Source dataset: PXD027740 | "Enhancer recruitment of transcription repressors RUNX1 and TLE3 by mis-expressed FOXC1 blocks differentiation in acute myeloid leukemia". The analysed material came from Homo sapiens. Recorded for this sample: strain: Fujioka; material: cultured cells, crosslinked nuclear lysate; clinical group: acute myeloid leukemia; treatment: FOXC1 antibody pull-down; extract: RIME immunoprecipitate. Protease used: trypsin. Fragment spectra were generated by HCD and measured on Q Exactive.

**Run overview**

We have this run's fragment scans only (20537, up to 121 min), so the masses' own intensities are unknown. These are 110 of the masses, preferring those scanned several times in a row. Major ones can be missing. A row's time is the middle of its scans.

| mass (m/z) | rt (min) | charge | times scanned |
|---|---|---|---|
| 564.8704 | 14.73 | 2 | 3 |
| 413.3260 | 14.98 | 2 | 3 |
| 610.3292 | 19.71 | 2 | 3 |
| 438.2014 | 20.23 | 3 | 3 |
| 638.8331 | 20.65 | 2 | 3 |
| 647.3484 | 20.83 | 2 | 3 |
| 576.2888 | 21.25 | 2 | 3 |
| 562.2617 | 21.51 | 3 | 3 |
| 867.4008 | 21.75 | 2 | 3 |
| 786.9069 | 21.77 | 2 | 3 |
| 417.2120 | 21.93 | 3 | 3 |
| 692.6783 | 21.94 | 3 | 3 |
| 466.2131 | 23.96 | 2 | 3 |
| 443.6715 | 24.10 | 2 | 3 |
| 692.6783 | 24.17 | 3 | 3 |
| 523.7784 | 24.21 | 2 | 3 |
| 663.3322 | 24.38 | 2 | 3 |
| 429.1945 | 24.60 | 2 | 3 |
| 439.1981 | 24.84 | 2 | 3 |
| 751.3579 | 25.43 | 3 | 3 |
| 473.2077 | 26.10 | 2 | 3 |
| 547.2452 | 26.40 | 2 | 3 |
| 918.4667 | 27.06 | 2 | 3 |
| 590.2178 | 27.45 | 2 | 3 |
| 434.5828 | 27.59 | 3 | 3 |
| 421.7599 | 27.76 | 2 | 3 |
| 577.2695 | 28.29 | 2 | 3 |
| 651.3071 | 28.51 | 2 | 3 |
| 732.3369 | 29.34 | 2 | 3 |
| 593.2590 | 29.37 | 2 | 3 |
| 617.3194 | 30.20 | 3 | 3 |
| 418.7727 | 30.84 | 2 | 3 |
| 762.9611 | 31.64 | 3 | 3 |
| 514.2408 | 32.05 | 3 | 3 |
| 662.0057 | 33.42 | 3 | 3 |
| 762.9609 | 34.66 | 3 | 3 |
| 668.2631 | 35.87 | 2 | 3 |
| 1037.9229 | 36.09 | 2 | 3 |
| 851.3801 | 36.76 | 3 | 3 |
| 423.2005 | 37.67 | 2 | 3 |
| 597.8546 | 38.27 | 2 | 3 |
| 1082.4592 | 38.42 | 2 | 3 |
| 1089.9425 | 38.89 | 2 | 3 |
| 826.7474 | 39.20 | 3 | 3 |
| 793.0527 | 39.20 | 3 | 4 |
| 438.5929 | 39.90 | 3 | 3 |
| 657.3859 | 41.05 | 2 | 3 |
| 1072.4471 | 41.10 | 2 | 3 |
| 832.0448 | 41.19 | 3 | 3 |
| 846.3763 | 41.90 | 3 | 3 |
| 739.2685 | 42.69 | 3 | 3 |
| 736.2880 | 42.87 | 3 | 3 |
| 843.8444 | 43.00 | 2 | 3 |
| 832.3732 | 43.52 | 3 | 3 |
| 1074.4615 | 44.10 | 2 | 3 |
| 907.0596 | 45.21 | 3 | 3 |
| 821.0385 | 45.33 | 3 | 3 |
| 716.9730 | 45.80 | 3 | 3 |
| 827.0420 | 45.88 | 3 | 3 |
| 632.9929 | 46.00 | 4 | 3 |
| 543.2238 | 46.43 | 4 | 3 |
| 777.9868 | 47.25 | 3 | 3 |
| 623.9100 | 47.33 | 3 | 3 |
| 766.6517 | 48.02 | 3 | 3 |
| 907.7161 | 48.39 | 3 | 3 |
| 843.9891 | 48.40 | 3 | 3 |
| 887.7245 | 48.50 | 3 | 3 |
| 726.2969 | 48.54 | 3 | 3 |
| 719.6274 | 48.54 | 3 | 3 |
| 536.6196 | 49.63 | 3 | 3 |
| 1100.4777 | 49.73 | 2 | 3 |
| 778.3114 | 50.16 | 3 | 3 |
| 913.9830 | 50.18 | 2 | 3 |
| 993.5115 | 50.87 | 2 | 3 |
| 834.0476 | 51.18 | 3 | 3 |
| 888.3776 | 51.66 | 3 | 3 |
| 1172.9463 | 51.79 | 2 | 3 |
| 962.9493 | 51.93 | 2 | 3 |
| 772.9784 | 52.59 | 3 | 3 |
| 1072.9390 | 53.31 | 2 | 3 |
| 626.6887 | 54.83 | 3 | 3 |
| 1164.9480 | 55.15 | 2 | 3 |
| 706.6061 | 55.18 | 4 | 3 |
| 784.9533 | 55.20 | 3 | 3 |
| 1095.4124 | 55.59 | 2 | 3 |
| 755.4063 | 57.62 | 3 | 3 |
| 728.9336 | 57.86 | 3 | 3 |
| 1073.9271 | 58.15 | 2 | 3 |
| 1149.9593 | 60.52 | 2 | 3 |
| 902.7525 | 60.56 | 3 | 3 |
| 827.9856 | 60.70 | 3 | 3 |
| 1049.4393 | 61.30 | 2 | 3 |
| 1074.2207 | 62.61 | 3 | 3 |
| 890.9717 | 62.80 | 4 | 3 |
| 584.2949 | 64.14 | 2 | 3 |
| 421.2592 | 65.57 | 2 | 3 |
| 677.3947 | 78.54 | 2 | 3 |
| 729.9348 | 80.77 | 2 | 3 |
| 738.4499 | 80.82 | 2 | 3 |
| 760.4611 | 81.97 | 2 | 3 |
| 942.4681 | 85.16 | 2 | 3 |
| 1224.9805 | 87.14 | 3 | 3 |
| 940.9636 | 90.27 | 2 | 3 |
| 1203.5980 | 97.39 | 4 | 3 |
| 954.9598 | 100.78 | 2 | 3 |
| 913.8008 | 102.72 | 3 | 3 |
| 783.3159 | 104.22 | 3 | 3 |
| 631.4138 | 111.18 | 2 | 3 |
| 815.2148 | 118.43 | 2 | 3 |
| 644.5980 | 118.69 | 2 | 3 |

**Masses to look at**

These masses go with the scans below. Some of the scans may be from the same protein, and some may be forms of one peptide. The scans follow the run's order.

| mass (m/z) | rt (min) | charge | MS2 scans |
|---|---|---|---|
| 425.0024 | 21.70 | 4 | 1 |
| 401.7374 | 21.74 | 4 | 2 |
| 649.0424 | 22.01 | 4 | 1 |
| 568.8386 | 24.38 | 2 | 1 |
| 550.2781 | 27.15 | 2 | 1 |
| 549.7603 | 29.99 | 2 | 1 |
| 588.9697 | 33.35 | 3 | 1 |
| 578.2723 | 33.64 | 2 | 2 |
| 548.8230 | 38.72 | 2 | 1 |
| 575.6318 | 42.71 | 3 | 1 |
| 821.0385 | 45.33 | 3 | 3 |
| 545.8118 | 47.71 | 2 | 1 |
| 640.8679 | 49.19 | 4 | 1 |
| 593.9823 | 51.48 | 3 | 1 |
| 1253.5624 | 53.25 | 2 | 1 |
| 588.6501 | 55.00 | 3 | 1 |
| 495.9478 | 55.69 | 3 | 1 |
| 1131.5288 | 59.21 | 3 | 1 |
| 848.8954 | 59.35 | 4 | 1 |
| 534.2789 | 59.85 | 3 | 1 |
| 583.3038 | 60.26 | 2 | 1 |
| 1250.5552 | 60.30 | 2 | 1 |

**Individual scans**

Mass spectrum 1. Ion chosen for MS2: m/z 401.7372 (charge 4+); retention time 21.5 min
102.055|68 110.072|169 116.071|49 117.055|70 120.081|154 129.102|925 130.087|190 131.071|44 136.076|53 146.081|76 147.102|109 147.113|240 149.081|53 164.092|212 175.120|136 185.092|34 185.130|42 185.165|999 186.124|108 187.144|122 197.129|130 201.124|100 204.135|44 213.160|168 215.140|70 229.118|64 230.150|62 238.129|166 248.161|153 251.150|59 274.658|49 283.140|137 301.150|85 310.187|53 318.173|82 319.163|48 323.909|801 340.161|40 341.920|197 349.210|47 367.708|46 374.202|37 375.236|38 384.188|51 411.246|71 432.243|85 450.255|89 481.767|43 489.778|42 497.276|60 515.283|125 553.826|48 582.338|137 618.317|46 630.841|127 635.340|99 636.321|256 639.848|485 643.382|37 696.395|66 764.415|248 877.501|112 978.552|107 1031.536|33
Possible sequences:
1. LVIN[Deamidated]GKTLKGETTTK	high, 99%
Peak assignments: 102.055 -> immonium E, 116.071 -> y2-NH3²⁺, 129.102 -> y1-H2O, 130.087 -> y1-NH3, 147.113 -> y1, 185.165 -> a2, 186.124 -> GK internal, 187.144 -> TL-CO internal, 197.129 -> TL-H2O internal, 201.124 -> IN[Deamidated]-CO internal, 213.160 -> b2, 215.140 -> TL internal, 229.118 -> IN[Deamidated] internal, 230.150 -> y2-H2O, 248.161 -> y2, 301.150 -> N[Deamidated]GK internal, 349.210 -> y3, 374.202 -> y7-NH3²⁺, 432.243 -> y4-H2O, 450.255 -> y4, 489.778 -> y9²⁺, 553.826 -> y10²⁺, 582.338 -> y11²⁺, 618.317 -> y6-H2O, 630.841 -> y12-H2O²⁺, 636.321 -> y6, 639.848 -> y12²⁺, 696.395 -> y13²⁺, 764.415 -> y7, 877.501 -> y8, 978.552 -> y9

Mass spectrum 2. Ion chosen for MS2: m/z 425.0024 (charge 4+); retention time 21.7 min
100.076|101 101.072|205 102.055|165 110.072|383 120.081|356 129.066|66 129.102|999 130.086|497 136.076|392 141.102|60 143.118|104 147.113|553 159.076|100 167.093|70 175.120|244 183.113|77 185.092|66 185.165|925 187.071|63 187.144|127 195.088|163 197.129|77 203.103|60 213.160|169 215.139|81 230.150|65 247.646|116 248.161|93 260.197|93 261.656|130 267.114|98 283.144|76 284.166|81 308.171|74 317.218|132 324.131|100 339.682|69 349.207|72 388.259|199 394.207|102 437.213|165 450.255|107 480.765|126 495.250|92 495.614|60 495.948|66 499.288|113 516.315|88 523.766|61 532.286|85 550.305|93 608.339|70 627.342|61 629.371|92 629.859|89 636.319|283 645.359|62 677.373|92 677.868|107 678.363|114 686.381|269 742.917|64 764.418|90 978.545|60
Possible sequences:
1. VILVQEAGKQEELIK	fairly high, 90%
Peak assignments: 101.072 -> immonium Q, 102.055 -> immonium E, 129.102 -> y1-H2O, 130.086 -> y1-NH3, 147.113 -> y1, 185.165 -> a2, 187.144 -> y3²⁺, 213.160 -> b2, 260.197 -> y2, 495.614 -> y13³⁺, 495.948 -> y13³⁺ isotope, 499.288 -> y9-H2O²⁺, 677.373 -> y12-H2O²⁺, 677.868 -> y12-NH3²⁺, 686.381 -> y12²⁺, 742.917 -> y13²⁺

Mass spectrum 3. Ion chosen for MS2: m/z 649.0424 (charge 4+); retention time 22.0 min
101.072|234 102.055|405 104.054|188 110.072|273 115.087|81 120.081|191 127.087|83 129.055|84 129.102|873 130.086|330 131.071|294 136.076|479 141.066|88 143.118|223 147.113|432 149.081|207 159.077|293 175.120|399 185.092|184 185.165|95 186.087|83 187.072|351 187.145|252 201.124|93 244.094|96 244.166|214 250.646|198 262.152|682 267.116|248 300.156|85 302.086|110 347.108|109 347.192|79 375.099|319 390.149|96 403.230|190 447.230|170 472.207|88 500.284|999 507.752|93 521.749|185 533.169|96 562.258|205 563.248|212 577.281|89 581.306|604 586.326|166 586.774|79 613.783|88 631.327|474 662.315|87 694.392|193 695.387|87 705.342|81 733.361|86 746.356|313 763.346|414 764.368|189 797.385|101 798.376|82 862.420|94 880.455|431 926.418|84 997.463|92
Possible sequences:
1. GKDRNENEVESTSSANEDMPVER	fairly high, 90%
Peak assignments: 102.055 -> immonium E, 104.054 -> immonium M, 175.120 -> y1, 250.646 -> y4²⁺, 403.230 -> y3, 472.207 -> b8²⁺, 500.284 -> y4, 521.749 -> b9²⁺, 631.327 -> y5, 746.356 -> y6

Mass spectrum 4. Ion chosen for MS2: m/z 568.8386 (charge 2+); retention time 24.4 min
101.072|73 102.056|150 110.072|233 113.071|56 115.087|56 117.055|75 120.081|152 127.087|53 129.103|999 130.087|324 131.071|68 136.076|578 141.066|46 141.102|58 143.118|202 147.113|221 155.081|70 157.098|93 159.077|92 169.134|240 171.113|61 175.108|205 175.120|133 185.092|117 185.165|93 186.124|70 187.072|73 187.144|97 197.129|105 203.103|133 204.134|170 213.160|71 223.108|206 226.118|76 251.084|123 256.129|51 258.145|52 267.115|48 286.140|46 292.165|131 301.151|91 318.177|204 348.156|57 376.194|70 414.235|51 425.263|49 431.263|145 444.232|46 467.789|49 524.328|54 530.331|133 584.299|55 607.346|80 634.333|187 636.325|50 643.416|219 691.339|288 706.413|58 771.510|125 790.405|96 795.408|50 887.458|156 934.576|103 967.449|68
Possible sequences:
1. TTYKLVINGK	high, 99%
Peak assignments: 129.103 -> y1-H2O, 130.087 -> y1-NH3, 136.076 -> immonium Y, 147.113 -> y1, 175.108 -> a2, 185.092 -> b2-H2O, 186.124 -> y2-H2O, 203.103 -> b2, 204.134 -> y2, 301.151 -> y3-NH3, 318.177 -> y3, 348.156 -> b3-H2O, 414.235 -> y4-NH3, 431.263 -> y4, 467.789 -> y8²⁺, 530.331 -> y5, 607.346 -> b5, 643.416 -> y6, 706.413 -> b6, 771.510 -> y7, 934.576 -> y8

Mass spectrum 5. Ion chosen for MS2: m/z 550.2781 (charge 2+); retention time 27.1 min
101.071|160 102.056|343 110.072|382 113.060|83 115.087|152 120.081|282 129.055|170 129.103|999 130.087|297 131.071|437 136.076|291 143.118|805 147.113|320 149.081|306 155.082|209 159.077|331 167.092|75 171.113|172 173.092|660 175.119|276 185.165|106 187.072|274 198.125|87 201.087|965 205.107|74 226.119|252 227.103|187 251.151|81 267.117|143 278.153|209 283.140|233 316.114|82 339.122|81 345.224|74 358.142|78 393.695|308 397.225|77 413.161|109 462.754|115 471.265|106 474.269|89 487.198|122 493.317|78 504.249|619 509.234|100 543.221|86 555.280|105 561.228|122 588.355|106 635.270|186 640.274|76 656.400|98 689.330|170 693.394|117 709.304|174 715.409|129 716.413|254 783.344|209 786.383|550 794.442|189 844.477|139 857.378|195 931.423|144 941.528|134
Possible sequences:
1. AELPGQPEMK	high, 99%
Peak assignments: 101.071 -> immonium Q, 102.056 -> immonium E, 129.103 -> y1-H2O, 130.087 -> y1-NH3, 147.113 -> y1, 173.092 -> a2, 201.087 -> b2, 278.153 -> y2, 283.140 -> PGQ internal, 358.142 -> PEM internal, 393.695 -> y7²⁺, 504.249 -> y4, 509.234 -> PGQPE internal, 640.274 -> PGQPEM internal, 689.330 -> y6, 786.383 -> y7

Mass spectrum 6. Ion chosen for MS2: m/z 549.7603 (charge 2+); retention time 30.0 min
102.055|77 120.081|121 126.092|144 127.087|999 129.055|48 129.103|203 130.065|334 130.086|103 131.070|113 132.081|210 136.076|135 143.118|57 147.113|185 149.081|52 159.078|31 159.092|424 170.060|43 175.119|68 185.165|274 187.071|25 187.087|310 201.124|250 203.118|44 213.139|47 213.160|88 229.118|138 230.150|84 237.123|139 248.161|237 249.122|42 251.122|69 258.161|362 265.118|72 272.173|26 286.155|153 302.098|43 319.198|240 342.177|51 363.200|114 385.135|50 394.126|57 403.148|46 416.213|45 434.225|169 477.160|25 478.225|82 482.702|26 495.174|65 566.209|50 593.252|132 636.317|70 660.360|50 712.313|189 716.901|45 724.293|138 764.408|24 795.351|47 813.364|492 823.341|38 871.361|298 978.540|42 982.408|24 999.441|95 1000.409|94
Possible sequences:
1. VWTYDDATK	high, 99%
Peak assignments: 129.103 -> y1-H2O, 130.086 -> y1-NH3, 136.076 -> immonium Y, 147.113 -> y1, 159.092 -> immonium W, 230.150 -> y2-H2O, 248.161 -> y2, 258.161 -> a2, 286.155 -> b2, 302.098 -> DDA internal, 319.198 -> y3, 394.126 -> YDD internal, 403.148 -> DDAT internal, 416.213 -> y4-H2O, 434.225 -> y4, 495.174 -> TYDD internal, 712.313 -> y6, 795.351 -> y7-H2O, 813.364 -> y7, 982.408 -> y8-NH3, 999.441 -> y8

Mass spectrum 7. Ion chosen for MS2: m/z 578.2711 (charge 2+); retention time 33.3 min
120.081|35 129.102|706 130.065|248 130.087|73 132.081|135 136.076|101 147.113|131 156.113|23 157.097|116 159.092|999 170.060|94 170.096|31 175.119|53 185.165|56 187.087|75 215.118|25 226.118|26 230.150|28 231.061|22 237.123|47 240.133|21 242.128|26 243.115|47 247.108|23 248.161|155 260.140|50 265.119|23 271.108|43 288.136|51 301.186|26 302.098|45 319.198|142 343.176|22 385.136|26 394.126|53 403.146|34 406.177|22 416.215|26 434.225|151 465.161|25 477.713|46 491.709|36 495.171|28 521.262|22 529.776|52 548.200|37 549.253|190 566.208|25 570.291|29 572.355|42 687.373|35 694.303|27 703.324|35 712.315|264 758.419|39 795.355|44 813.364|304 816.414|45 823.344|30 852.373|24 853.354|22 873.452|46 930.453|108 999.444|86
Compared with scan 6, this peptide measures about 57.02 Da heavier. The peaks in common include scan 6's y1, y2, y3, y4, y6, y7 and y8. Moved by the same mass: that scan's b2 to 343.176 (b3 here).
Possible sequences:
1. GVWTYDDATK	high, 99%
Peak assignments: 129.102 -> a2, 130.087 -> y1-NH3, 136.076 -> immonium Y, 147.113 -> y1, 157.097 -> b2, 159.092 -> immonium W, 230.150 -> y2-H2O, 231.061 -> DD internal, 237.123 -> TY-CO internal, 247.108 -> TY-H2O internal, 248.161 -> y2, 260.140 -> WT-CO internal, 265.119 -> TY internal, 288.136 -> WT internal, 301.186 -> y3-H2O, 302.098 -> DDA internal, 319.198 -> y3, 343.176 -> b3, 394.126 -> YDD internal, 403.146 -> DDAT internal, 416.215 -> y4-H2O, 434.225 -> y4, 465.161 -> YDDA internal, 491.709 -> y8-NH3²⁺, 495.171 -> TYDD internal, 549.253 -> y5, 694.303 -> y6-H2O, 712.315 -> y6, 795.355 -> y7-H2O, 813.364 -> y7, 999.444 -> y8

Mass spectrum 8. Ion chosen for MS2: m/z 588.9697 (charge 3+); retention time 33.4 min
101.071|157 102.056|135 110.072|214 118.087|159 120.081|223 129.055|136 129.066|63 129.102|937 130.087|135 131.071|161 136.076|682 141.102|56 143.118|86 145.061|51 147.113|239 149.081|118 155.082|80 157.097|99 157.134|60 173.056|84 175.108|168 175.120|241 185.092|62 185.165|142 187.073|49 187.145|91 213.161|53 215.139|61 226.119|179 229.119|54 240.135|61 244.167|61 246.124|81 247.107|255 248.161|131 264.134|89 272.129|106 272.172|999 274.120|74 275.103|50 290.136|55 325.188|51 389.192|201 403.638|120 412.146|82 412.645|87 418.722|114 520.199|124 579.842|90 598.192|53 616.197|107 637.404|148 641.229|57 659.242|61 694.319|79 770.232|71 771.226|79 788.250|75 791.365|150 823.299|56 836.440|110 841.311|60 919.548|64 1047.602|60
Possible sequences:
1. KALGPGIYSSPGSYDPR	fairly high, 90%
Peak assignments: 136.076 -> immonium Y, 175.120 -> y1, 272.172 -> y2, 325.188 -> LGPG internal, 637.404 -> b7, 694.319 -> y6, 791.365 -> y7

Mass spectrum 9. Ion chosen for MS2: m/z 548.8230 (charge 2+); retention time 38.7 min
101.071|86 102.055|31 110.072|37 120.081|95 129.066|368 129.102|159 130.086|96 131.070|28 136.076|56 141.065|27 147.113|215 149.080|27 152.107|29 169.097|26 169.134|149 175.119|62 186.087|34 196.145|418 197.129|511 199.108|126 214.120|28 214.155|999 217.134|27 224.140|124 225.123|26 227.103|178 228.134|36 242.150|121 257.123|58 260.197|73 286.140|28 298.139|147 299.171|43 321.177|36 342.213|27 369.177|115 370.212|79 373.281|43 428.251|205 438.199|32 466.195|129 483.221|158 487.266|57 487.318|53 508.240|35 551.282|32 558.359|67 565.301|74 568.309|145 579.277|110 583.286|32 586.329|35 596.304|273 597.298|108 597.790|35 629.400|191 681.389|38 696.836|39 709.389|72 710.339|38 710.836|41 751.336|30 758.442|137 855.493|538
Possible sequences:
1. QIPEAANLIK	high, 99%
Peak assignments: 101.071 -> a1, 102.055 -> immonium E, 129.102 -> y1-H2O, 130.086 -> y1-NH3, 147.113 -> y1, 214.155 -> a2, 224.140 -> b2-H2O, 225.123 -> b2-NH3, 242.150 -> b2, 257.123 -> AAN internal, 260.197 -> y2, 298.139 -> PEA internal, 299.171 -> ANL internal, 369.177 -> PEAA internal, 370.212 -> AANL internal, 373.281 -> y3, 428.251 -> y8²⁺, 483.221 -> PEAAN internal, 558.359 -> y5, 596.304 -> PEAANL internal, 629.400 -> y6, 758.442 -> y7, 855.493 -> y8

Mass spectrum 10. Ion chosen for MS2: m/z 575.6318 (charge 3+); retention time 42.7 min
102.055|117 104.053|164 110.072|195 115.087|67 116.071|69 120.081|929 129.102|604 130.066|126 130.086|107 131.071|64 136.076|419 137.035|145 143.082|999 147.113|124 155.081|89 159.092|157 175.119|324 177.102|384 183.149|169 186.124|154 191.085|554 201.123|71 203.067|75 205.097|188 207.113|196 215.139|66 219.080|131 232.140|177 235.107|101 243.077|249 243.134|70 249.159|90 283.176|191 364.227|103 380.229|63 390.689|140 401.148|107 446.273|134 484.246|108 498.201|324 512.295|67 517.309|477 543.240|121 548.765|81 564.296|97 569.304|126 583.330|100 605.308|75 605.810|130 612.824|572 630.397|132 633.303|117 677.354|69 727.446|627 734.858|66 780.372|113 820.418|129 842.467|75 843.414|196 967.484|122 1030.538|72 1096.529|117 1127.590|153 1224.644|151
Possible sequences:
1. SMPGKPPGMDPIASALR	high, 99%
Peak assignments: 104.053 -> immonium M, 175.119 -> y1, 191.085 -> a2, 219.080 -> b2, 283.176 -> PGK internal, 364.227 -> y7²⁺, 380.229 -> PGKP internal, 401.148 -> PGMD internal, 446.273 -> y4, 498.201 -> PPGMD internal, 517.309 -> y5, 564.296 -> y11²⁺, 612.824 -> y12²⁺, 630.397 -> y6, 727.446 -> y7, 842.467 -> y8, 1030.538 -> y10, 1127.590 -> y11, 1224.644 -> y12

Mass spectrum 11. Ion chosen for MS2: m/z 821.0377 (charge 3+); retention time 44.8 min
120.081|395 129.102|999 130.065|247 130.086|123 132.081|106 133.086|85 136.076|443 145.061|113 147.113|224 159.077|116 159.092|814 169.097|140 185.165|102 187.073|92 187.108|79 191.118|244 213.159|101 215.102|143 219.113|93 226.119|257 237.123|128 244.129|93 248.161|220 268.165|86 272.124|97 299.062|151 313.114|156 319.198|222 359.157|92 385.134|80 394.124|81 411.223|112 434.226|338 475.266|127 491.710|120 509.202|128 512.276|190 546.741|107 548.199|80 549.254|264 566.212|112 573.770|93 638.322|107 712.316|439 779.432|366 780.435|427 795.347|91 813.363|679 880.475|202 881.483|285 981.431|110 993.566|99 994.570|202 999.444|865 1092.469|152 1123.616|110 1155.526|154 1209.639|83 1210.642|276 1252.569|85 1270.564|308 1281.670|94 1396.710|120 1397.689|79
Possible sequences:
1. AFKQYAN[Ammonia-loss]DNGVDGVWTYDDATK	very low, 35%
2. AFKQYANDN[Ammonia-loss]GVDGVWTYDDATK	very low, 35%
3. anything else	very low, 30%
Peak assignments under the best match: 120.081 -> immonium F, 129.102 -> y1-H2O, 130.086 -> y1-NH3, 136.076 -> immonium Y, 147.113 -> y1, 159.077 -> DA-CO internal, 159.092 -> immonium W, 187.073 -> DA internal, 187.108 -> VD-CO internal, 191.118 -> a2, 215.102 -> VD internal, 219.113 -> b2, 248.161 -> y2, 272.124 -> GVD internal, 319.198 -> y3, 394.124 -> YDD internal, 434.226 -> y4, 475.266 -> b4, 491.710 -> y8-NH3²⁺, 546.741 -> b10²⁺, 549.254 -> y5, 712.316 -> y6, 795.347 -> y7-H2O, 813.363 -> y7, 981.431 -> y8-H2O, 999.444 -> y8, 1092.469 -> b10, 1155.526 -> y10, 1270.564 -> y11

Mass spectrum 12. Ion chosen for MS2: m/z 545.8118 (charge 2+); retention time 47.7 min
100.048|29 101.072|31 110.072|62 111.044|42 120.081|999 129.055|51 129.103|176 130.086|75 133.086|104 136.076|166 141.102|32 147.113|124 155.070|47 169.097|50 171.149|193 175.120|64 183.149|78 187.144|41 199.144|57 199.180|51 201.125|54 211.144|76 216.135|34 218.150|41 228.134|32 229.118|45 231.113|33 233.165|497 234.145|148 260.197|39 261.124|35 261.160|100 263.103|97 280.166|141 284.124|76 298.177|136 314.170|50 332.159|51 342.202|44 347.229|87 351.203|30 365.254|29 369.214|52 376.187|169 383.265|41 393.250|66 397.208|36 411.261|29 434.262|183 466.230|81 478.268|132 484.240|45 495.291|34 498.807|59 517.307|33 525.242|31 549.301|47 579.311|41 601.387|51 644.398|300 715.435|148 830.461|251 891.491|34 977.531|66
Possible sequences:
1. LFDAPLSISK	high, 99%
Peak assignments: 120.081 -> immonium F, 129.103 -> y1-H2O, 130.086 -> y1-NH3, 141.102 -> AP-CO internal, 147.113 -> y1, 169.097 -> AP internal, 183.149 -> PL-CO internal, 201.125 -> LS internal, 211.144 -> PL internal, 216.135 -> y2-H2O, 233.165 -> a2, 234.145 -> y2, 261.160 -> b2, 263.103 -> FD internal, 280.166 -> PLS-H2O internal, 284.124 -> DAP internal, 298.177 -> PLS internal, 347.229 -> y3, 369.214 -> APLS internal, 376.187 -> b3, 397.208 -> DAPL internal, 411.261 -> PLSI internal, 434.262 -> y4, 644.398 -> y6, 715.435 -> y7, 830.461 -> y8, 977.531 -> y9

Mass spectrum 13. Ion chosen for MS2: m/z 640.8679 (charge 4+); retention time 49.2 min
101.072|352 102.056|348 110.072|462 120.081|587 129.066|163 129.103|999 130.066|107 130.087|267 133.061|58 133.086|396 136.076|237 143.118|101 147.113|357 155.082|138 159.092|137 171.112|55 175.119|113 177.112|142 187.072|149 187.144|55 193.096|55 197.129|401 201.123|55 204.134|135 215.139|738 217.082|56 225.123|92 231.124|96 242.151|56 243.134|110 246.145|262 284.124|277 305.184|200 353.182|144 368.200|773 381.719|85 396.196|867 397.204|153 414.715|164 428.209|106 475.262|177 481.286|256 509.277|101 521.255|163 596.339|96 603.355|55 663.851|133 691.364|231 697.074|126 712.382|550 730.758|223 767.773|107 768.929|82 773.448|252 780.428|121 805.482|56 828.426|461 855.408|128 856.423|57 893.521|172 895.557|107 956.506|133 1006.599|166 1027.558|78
Possible sequences:
1. EIQTAVRLLLPGELAKHAVSEGTK	high, 99%
Peak assignments: 101.072 -> immonium Q, 102.056 -> a1, 110.072 -> immonium H, 129.103 -> y1-H2O, 130.087 -> y1-NH3, 143.118 -> AV-CO internal, 147.113 -> y1, 155.082 -> PG internal, 171.112 -> AV internal, 187.072 -> GE internal, 215.139 -> a2, 217.082 -> SE internal, 225.123 -> b2-H2O, 242.151 -> IQ internal, 243.134 -> b2, 284.124 -> PGE internal, 305.184 -> y3, 353.182 -> b3-H2O, 414.715 -> y8²⁺, 475.262 -> y14³⁺, 521.255 -> y5, 596.339 -> PGELAK internal, 663.851 -> y13²⁺, 691.364 -> y7, 697.074 -> y20³⁺, 712.382 -> y14²⁺, 730.758 -> y21³⁺, 768.929 -> y15²⁺, 773.448 -> y22³⁺, 780.428 -> b7-H2O, 828.426 -> y8, 893.521 -> b8-H2O, 956.506 -> y9, 1006.599 -> b9-H2O, 1027.558 -> y10

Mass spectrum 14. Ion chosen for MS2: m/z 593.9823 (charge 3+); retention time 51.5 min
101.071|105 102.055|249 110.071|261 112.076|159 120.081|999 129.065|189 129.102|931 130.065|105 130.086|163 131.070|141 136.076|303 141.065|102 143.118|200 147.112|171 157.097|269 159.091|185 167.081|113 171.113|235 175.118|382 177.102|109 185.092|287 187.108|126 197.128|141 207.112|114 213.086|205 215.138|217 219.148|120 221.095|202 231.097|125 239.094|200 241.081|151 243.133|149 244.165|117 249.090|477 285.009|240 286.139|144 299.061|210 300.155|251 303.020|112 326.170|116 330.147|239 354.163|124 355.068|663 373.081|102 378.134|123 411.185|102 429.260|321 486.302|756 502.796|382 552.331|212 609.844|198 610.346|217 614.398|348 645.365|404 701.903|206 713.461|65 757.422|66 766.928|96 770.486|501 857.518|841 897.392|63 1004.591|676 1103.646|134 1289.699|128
Possible sequences:
1. M[Oxidation]TELADVFSGVKPLTR	high, 99%
Peak assignments: 102.055 -> immonium E, 120.081 -> immonium F, 129.102 -> GV-CO internal, 157.097 -> GV internal, 175.118 -> y1, 185.092 -> b2-CH4SO, 197.128 -> LT-H2O internal, 213.086 -> TE-H2O internal, 215.138 -> LT internal, 221.095 -> a2, 231.097 -> TE internal, 243.133 -> EL internal, 249.090 -> b2, 286.139 -> ADV internal, 300.155 -> LAD internal, 378.134 -> b3, 429.260 -> y8²⁺, 486.302 -> y4, 502.796 -> y9²⁺, 552.331 -> y10²⁺, 609.844 -> y11²⁺, 610.346 -> y11²⁺ isotope, 614.398 -> y5, 645.365 -> y12²⁺, 701.903 -> y13²⁺, 713.461 -> y6, 757.422 -> y14-H2O²⁺, 770.486 -> y7, 857.518 -> y8, 1004.591 -> y9, 1103.646 -> y10

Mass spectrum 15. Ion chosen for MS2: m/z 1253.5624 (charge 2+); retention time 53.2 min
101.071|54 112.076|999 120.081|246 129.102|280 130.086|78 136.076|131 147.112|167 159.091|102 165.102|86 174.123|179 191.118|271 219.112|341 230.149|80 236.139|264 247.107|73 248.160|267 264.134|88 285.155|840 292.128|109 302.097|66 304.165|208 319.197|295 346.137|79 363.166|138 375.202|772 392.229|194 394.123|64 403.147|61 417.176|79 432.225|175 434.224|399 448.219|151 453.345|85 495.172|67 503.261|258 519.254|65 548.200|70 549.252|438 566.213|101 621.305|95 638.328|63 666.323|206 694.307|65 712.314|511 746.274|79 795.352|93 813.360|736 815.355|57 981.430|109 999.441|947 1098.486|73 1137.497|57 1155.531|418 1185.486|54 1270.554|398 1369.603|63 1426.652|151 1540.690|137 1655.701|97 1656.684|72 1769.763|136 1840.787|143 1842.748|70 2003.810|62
Against scan 7, this peptide measures about 1350.58 Da heavier. The peaks in common include scan 7's y1, y2, y3, y4, y5, y6, y7 and y8.
Possible sequences:
1. AFK[Formyl]QYANDNGVDGVWTYDDATK	fairly high, 90%
Peak assignments: 101.071 -> immonium Q, 120.081 -> immonium F, 129.102 -> y1-H2O, 130.086 -> y1-NH3, 136.076 -> immonium Y, 147.112 -> y1, 159.091 -> immonium W, 191.118 -> a2, 219.112 -> b2, 230.149 -> y2-H2O, 248.160 -> y2, 264.134 -> QY-CO internal, 285.155 -> K[Formyl]Q internal, 292.128 -> QY internal, 302.097 -> DDA internal, 304.165 -> FK[Formyl] internal, 319.197 -> y3, 363.166 -> QYA internal, 375.202 -> b3, 394.123 -> YDD internal, 403.147 -> DDAT internal, 432.225 -> FK[Formyl]Q internal, 434.224 -> y4, 448.219 -> K[Formyl]QY internal, 495.172 -> TYDD internal, 503.261 -> b4, 519.254 -> K[Formyl]QYA internal, 549.252 -> y5, 638.328 -> a5, 666.323 -> b5, 694.307 -> y6-H2O, 712.314 -> y6, 795.352 -> y7-H2O, 813.360 -> y7, 981.430 -> y8-H2O, 999.441 -> y8, 1137.497 -> b10, 1155.531 -> y10, 1270.554 -> y11, 1426.652 -> y13, 1540.690 -> y14, 1655.701 -> y15, 1769.763 -> y16, 1840.787 -> y17

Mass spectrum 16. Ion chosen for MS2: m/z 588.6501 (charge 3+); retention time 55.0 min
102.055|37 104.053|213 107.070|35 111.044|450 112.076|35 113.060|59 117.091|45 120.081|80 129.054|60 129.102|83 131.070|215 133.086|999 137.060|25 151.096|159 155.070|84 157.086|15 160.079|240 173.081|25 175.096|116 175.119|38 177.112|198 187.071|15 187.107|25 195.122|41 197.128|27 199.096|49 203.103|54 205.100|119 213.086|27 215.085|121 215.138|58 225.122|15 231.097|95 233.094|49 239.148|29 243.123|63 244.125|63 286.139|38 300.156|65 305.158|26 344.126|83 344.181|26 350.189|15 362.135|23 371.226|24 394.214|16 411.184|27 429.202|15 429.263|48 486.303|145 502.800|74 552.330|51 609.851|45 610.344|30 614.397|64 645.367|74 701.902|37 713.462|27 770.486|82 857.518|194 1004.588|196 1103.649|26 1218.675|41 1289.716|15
Against scan 14, this peptide measures about 16.00 Da lighter. The peaks in common include scan 14's y8²⁺, y9, y9²⁺, y10, y10²⁺, y11²⁺, y12²⁺ and y13²⁺. Shifted by that mass: scan 14's b2 to 233.094, b3 to 362.135.
Possible sequences:
1. MTELADVFSGVKPLTR	high, 99%
Peak assignments: 102.055 -> immonium E, 104.053 -> immonium M, 120.081 -> immonium F, 175.119 -> y1, 205.100 -> a2, 215.085 -> b2-H2O, 233.094 -> b2, 286.139 -> ADV internal, 300.156 -> LAD internal, 344.126 -> b3-H2O, 344.181 -> TEL internal, 362.135 -> b3, 429.263 -> y8²⁺, 486.303 -> y4, 502.800 -> y9²⁺, 552.330 -> y10²⁺, 609.851 -> y11²⁺, 614.397 -> y5, 645.367 -> y12²⁺, 701.902 -> y13²⁺, 713.462 -> y6, 770.486 -> y7, 857.518 -> y8, 1004.588 -> y9, 1103.649 -> y10, 1218.675 -> y11, 1289.716 -> y12

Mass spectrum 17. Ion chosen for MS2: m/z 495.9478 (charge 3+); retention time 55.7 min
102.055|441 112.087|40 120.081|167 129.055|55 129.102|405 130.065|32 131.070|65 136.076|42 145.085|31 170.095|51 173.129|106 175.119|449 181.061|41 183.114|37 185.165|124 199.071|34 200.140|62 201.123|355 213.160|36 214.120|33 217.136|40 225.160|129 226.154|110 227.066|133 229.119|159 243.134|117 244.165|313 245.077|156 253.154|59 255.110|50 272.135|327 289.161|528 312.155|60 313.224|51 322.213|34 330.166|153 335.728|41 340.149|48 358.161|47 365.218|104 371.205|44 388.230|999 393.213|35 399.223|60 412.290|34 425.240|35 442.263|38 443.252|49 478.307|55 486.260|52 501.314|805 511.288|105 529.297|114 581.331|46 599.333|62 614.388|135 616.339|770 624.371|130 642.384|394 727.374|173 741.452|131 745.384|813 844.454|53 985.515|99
Possible sequences:
1. LSRRSISSPNVNR	fairly high, 85%
2. anything else	very low, 15%
Peak assignments: 112.087 -> immonium R-NH3, 145.085 -> y2²⁺, 173.129 -> a2, 175.119 -> y1, 183.114 -> b2-H2O, 201.123 -> b2, 272.135 -> y2-NH3, 289.161 -> y2, 371.205 -> y3-NH3, 388.230 -> y3, 599.333 -> y5

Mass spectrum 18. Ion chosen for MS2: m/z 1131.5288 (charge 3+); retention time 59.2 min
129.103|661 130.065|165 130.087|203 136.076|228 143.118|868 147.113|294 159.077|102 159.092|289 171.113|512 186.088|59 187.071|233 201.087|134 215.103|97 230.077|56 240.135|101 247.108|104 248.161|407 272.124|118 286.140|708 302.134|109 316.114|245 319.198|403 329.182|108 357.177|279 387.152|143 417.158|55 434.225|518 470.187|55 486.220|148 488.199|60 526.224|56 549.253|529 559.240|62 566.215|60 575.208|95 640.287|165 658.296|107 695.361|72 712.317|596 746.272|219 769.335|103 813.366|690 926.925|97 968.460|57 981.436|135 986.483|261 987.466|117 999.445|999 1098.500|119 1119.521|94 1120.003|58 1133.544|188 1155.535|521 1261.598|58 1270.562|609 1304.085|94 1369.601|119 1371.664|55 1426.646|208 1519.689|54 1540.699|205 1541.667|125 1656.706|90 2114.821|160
Compared with scan 7, this peptide measures about 2237.04 Da heavier. The peaks in common include scan 7's y1, y2, y3, y4, y5, y6, y7 and y8.
Possible sequences:
1. AVDAETAEKAFKQYANDNGVDGVWTYDDATK	high, 99%
Peak assignments: 129.103 -> y1-H2O, 130.087 -> y1-NH3, 136.076 -> immonium Y, 143.118 -> a2, 147.113 -> y1, 159.077 -> DA-CO internal, 159.092 -> immonium W, 171.113 -> b2, 186.088 -> AN internal, 187.071 -> DA internal, 201.087 -> AE internal, 215.103 -> VD internal, 230.077 -> ND internal, 248.161 -> y2, 272.124 -> GVD internal, 286.140 -> b3, 302.134 -> AET internal, 316.114 -> DAE internal, 319.198 -> y3, 329.182 -> a4, 357.177 -> b4, 434.225 -> y4, 486.220 -> b5, 549.253 -> y5, 640.287 -> b7-H2O, 658.296 -> b7, 695.361 -> b13²⁺, 712.317 -> y6, 769.335 -> b8-H2O, 813.366 -> y7, 968.460 -> b10-H2O, 981.436 -> y8-H2O, 986.483 -> b10, 999.445 -> y8, 1098.500 -> y9, 1119.521 -> b21²⁺, 1133.544 -> b11, 1155.535 -> y10, 1270.562 -> y11, 1426.646 -> y13, 1540.699 -> y14

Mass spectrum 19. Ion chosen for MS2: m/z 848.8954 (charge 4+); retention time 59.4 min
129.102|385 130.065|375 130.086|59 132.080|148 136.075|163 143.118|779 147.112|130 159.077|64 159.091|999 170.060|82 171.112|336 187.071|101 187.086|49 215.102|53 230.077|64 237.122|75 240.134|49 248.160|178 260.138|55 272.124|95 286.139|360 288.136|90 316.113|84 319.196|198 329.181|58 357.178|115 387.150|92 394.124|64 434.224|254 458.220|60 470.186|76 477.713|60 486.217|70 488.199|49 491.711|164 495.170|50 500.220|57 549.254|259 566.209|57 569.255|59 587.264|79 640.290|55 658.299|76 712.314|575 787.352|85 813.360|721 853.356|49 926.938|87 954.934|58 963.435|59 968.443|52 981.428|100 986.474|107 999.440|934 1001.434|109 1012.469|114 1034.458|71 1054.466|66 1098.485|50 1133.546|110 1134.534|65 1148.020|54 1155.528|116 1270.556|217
The same neutral mass as scan 18, at another charge and at about the same time. The peaks in common include scan 18's y3, y4, y5, y6, y7, y8, y10 and y11.
Possible sequences:
1. AVDAETAEKAFKQYANDNGVDGVWTYDDATK	high, 99%
Peak assignments: 129.102 -> y1-H2O, 130.086 -> y1-NH3, 136.075 -> immonium Y, 143.118 -> a2, 147.112 -> y1, 159.077 -> DA-CO internal, 159.091 -> immonium W, 171.112 -> b2, 187.071 -> DA internal, 215.102 -> VD internal, 230.077 -> ND internal, 248.160 -> y2, 272.124 -> GVD internal, 286.139 -> b3, 316.113 -> DAE internal, 319.196 -> y3, 329.181 -> a4, 357.178 -> b4, 394.124 -> YDD internal, 434.224 -> y4, 458.220 -> b9²⁺, 486.217 -> b5, 491.711 -> y8-NH3²⁺, 495.170 -> TYDD internal, 500.220 -> y8²⁺, 549.254 -> y5, 569.255 -> b6-H2O, 587.264 -> b6, 640.290 -> b7-H2O, 658.299 -> b7, 712.314 -> y6, 787.352 -> b8, 813.360 -> y7, 926.938 -> b17²⁺, 981.428 -> y8-H2O, 986.474 -> b10, 999.440 -> y8, 1012.469 -> b19²⁺, 1133.546 -> b11, 1148.020 -> b22²⁺, 1155.528 -> y10, 1270.556 -> y11

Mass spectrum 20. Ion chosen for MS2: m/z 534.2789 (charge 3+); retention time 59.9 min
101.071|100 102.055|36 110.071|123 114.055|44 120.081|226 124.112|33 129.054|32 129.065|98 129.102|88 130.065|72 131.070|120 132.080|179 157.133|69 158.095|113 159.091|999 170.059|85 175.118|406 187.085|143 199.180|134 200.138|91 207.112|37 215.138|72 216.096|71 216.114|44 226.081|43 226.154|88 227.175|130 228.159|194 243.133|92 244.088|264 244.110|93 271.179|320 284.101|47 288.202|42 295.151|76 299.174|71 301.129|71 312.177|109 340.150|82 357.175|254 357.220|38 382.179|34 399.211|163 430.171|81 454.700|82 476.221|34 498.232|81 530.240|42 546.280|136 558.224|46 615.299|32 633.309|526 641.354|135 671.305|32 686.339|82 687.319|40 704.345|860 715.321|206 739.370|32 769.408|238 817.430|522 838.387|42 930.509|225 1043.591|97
Possible sequences:
1. AGWNELLIASFSHR	high, 99%
Peak assignments: 101.071 -> a2, 102.055 -> immonium E, 110.071 -> immonium H, 120.081 -> immonium F, 129.065 -> b2, 158.095 -> y1-NH3, 159.091 -> immonium W, 175.118 -> y1, 199.180 -> LL-CO internal, 215.138 -> EL-CO internal, 227.175 -> LL internal, 243.133 -> EL internal, 295.151 -> y2-NH3, 301.129 -> WN internal, 312.177 -> y2, 357.175 -> NEL internal, 382.179 -> y3-NH3, 399.211 -> y3, 430.171 -> WNE internal, 546.280 -> y4, 558.224 -> b5, 615.299 -> y5-H2O, 633.309 -> y5, 671.305 -> b6, 686.339 -> y6-H2O, 687.319 -> y6-NH3, 704.345 -> y6, 817.430 -> y7, 930.509 -> y8, 1043.591 -> y9

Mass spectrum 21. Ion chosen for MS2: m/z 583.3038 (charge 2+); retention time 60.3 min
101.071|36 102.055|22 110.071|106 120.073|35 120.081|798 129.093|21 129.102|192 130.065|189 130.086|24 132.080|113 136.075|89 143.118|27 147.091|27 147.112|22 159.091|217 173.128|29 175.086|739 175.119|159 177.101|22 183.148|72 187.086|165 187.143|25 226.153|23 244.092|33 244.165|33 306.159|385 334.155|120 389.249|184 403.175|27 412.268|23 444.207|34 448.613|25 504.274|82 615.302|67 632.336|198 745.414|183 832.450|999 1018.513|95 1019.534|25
Possible sequences:
1. FWSLQDLTR	high, 99%
Peak assignments: 101.071 -> immonium Q, 120.081 -> immonium F, 159.091 -> immonium W, 175.119 -> y1, 244.092 -> QD internal, 306.159 -> a2, 334.155 -> b2, 389.249 -> y3, 403.175 -> b3-H2O, 444.207 -> SLQD internal, 504.274 -> y4, 615.302 -> y5-NH3, 632.336 -> y5, 745.414 -> y6, 832.450 -> y7, 1018.513 -> y8

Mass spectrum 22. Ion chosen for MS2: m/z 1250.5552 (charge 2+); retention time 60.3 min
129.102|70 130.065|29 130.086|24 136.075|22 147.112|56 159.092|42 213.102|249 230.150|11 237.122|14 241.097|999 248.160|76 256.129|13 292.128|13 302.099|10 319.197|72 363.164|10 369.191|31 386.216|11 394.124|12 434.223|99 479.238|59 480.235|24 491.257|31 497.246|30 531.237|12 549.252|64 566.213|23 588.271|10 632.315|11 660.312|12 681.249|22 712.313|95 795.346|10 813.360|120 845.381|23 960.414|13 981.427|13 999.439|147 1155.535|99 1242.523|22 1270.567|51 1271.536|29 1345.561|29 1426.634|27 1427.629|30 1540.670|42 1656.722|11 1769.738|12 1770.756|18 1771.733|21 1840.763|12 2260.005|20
Possible sequences: not identified

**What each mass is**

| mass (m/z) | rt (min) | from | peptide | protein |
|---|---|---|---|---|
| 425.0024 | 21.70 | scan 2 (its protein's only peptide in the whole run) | VILVQEAGKQEELIK | ECT2 (rests on one peptide) |
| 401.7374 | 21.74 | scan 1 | LVIN[Deamidated]GKTLKGETTTK | spg of Streptococcus sp., a contaminant |
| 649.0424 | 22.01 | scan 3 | GKDRNENEVESTSSANEDMPVER | RXRA |
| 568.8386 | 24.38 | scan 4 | TTYKLVINGK | spg of Streptococcus sp., a contaminant |
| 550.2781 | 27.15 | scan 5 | AELPGQPEMK | RREB1 |
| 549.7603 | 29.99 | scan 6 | VWTYDDATK | spg of Streptococcus sp., a contaminant |
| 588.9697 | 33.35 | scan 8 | KALGPGIYSSPGSYDPR | CEBPE |
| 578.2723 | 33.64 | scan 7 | GVWTYDDATK | spg of Streptococcus sp., a contaminant |
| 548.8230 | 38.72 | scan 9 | QIPEAANLIK | CEBPE |
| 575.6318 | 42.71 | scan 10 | SMPGKPPGMDPIASALR | a variant or close relative of TLE3 |
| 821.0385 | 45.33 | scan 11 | AFKQYAN[Ammonia-loss]DNGVDGVWTYDDATK (only a guess) | spg of Streptococcus sp., a contaminant, if the peptide is right |
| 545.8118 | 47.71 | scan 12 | LFDAPLSISK | WASH2P (or a close relative) |
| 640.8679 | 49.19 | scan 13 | EIQTAVRLLLPGELAKHAVSEGTK | H2BC5 (or a close relative) |
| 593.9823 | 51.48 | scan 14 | M[Oxidation]TELADVFSGVKPLTR | WASHC5 |
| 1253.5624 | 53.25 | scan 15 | AFK[Formyl]QYANDNGVDGVWTYDDATK | spg of Streptococcus sp., a contaminant |
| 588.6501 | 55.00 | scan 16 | MTELADVFSGVKPLTR | WASHC5 |
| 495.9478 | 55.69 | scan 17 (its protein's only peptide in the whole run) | LSRRSISSPNVNR | KIF13B (rests on one peptide) |
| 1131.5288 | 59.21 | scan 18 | AVDAETAEKAFKQYANDNGVDGVWTYDDATK | spg of Streptococcus sp., a contaminant |
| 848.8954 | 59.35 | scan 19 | AVDAETAEKAFKQYANDNGVDGVWTYDDATK | spg of Streptococcus sp., a contaminant |
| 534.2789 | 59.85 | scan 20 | AGWNELLIASFSHR | RXRA (or a close relative) |
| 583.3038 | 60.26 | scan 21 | FWSLQDLTR | RREB1 |
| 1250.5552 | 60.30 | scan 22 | unknown | - |

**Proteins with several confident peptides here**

- Scans 1, 4, 6, 7, 15, 18 and 19: 6 peptides of Immunoglobulin G-binding protein G (spg, P06654, Streptococcus sp.), a common contaminant. These scans cover residues 297-346 of its 448 residues. Scan 11 may belong here too.
- Scans 3 and 20: 2 peptides of Retinoic acid receptor RXR-alpha (RXRA, P19793). These scans cover residues 212-234 and 303-316 of its 462 residues. 1 of the peptides could also come from a close relative.
- Scans 5 and 21: 2 peptides of Ras-responsive element-binding protein 1 (RREB1, Q92766). These scans cover residues 584-593 and 1521-1529 of its 1687 residues.
- Scans 8 and 9: 2 peptides of CCAAT/enhancer-binding protein epsilon (CEBPE, Q15744). These scans cover residues 100-116 and 266-275 of its 281 residues.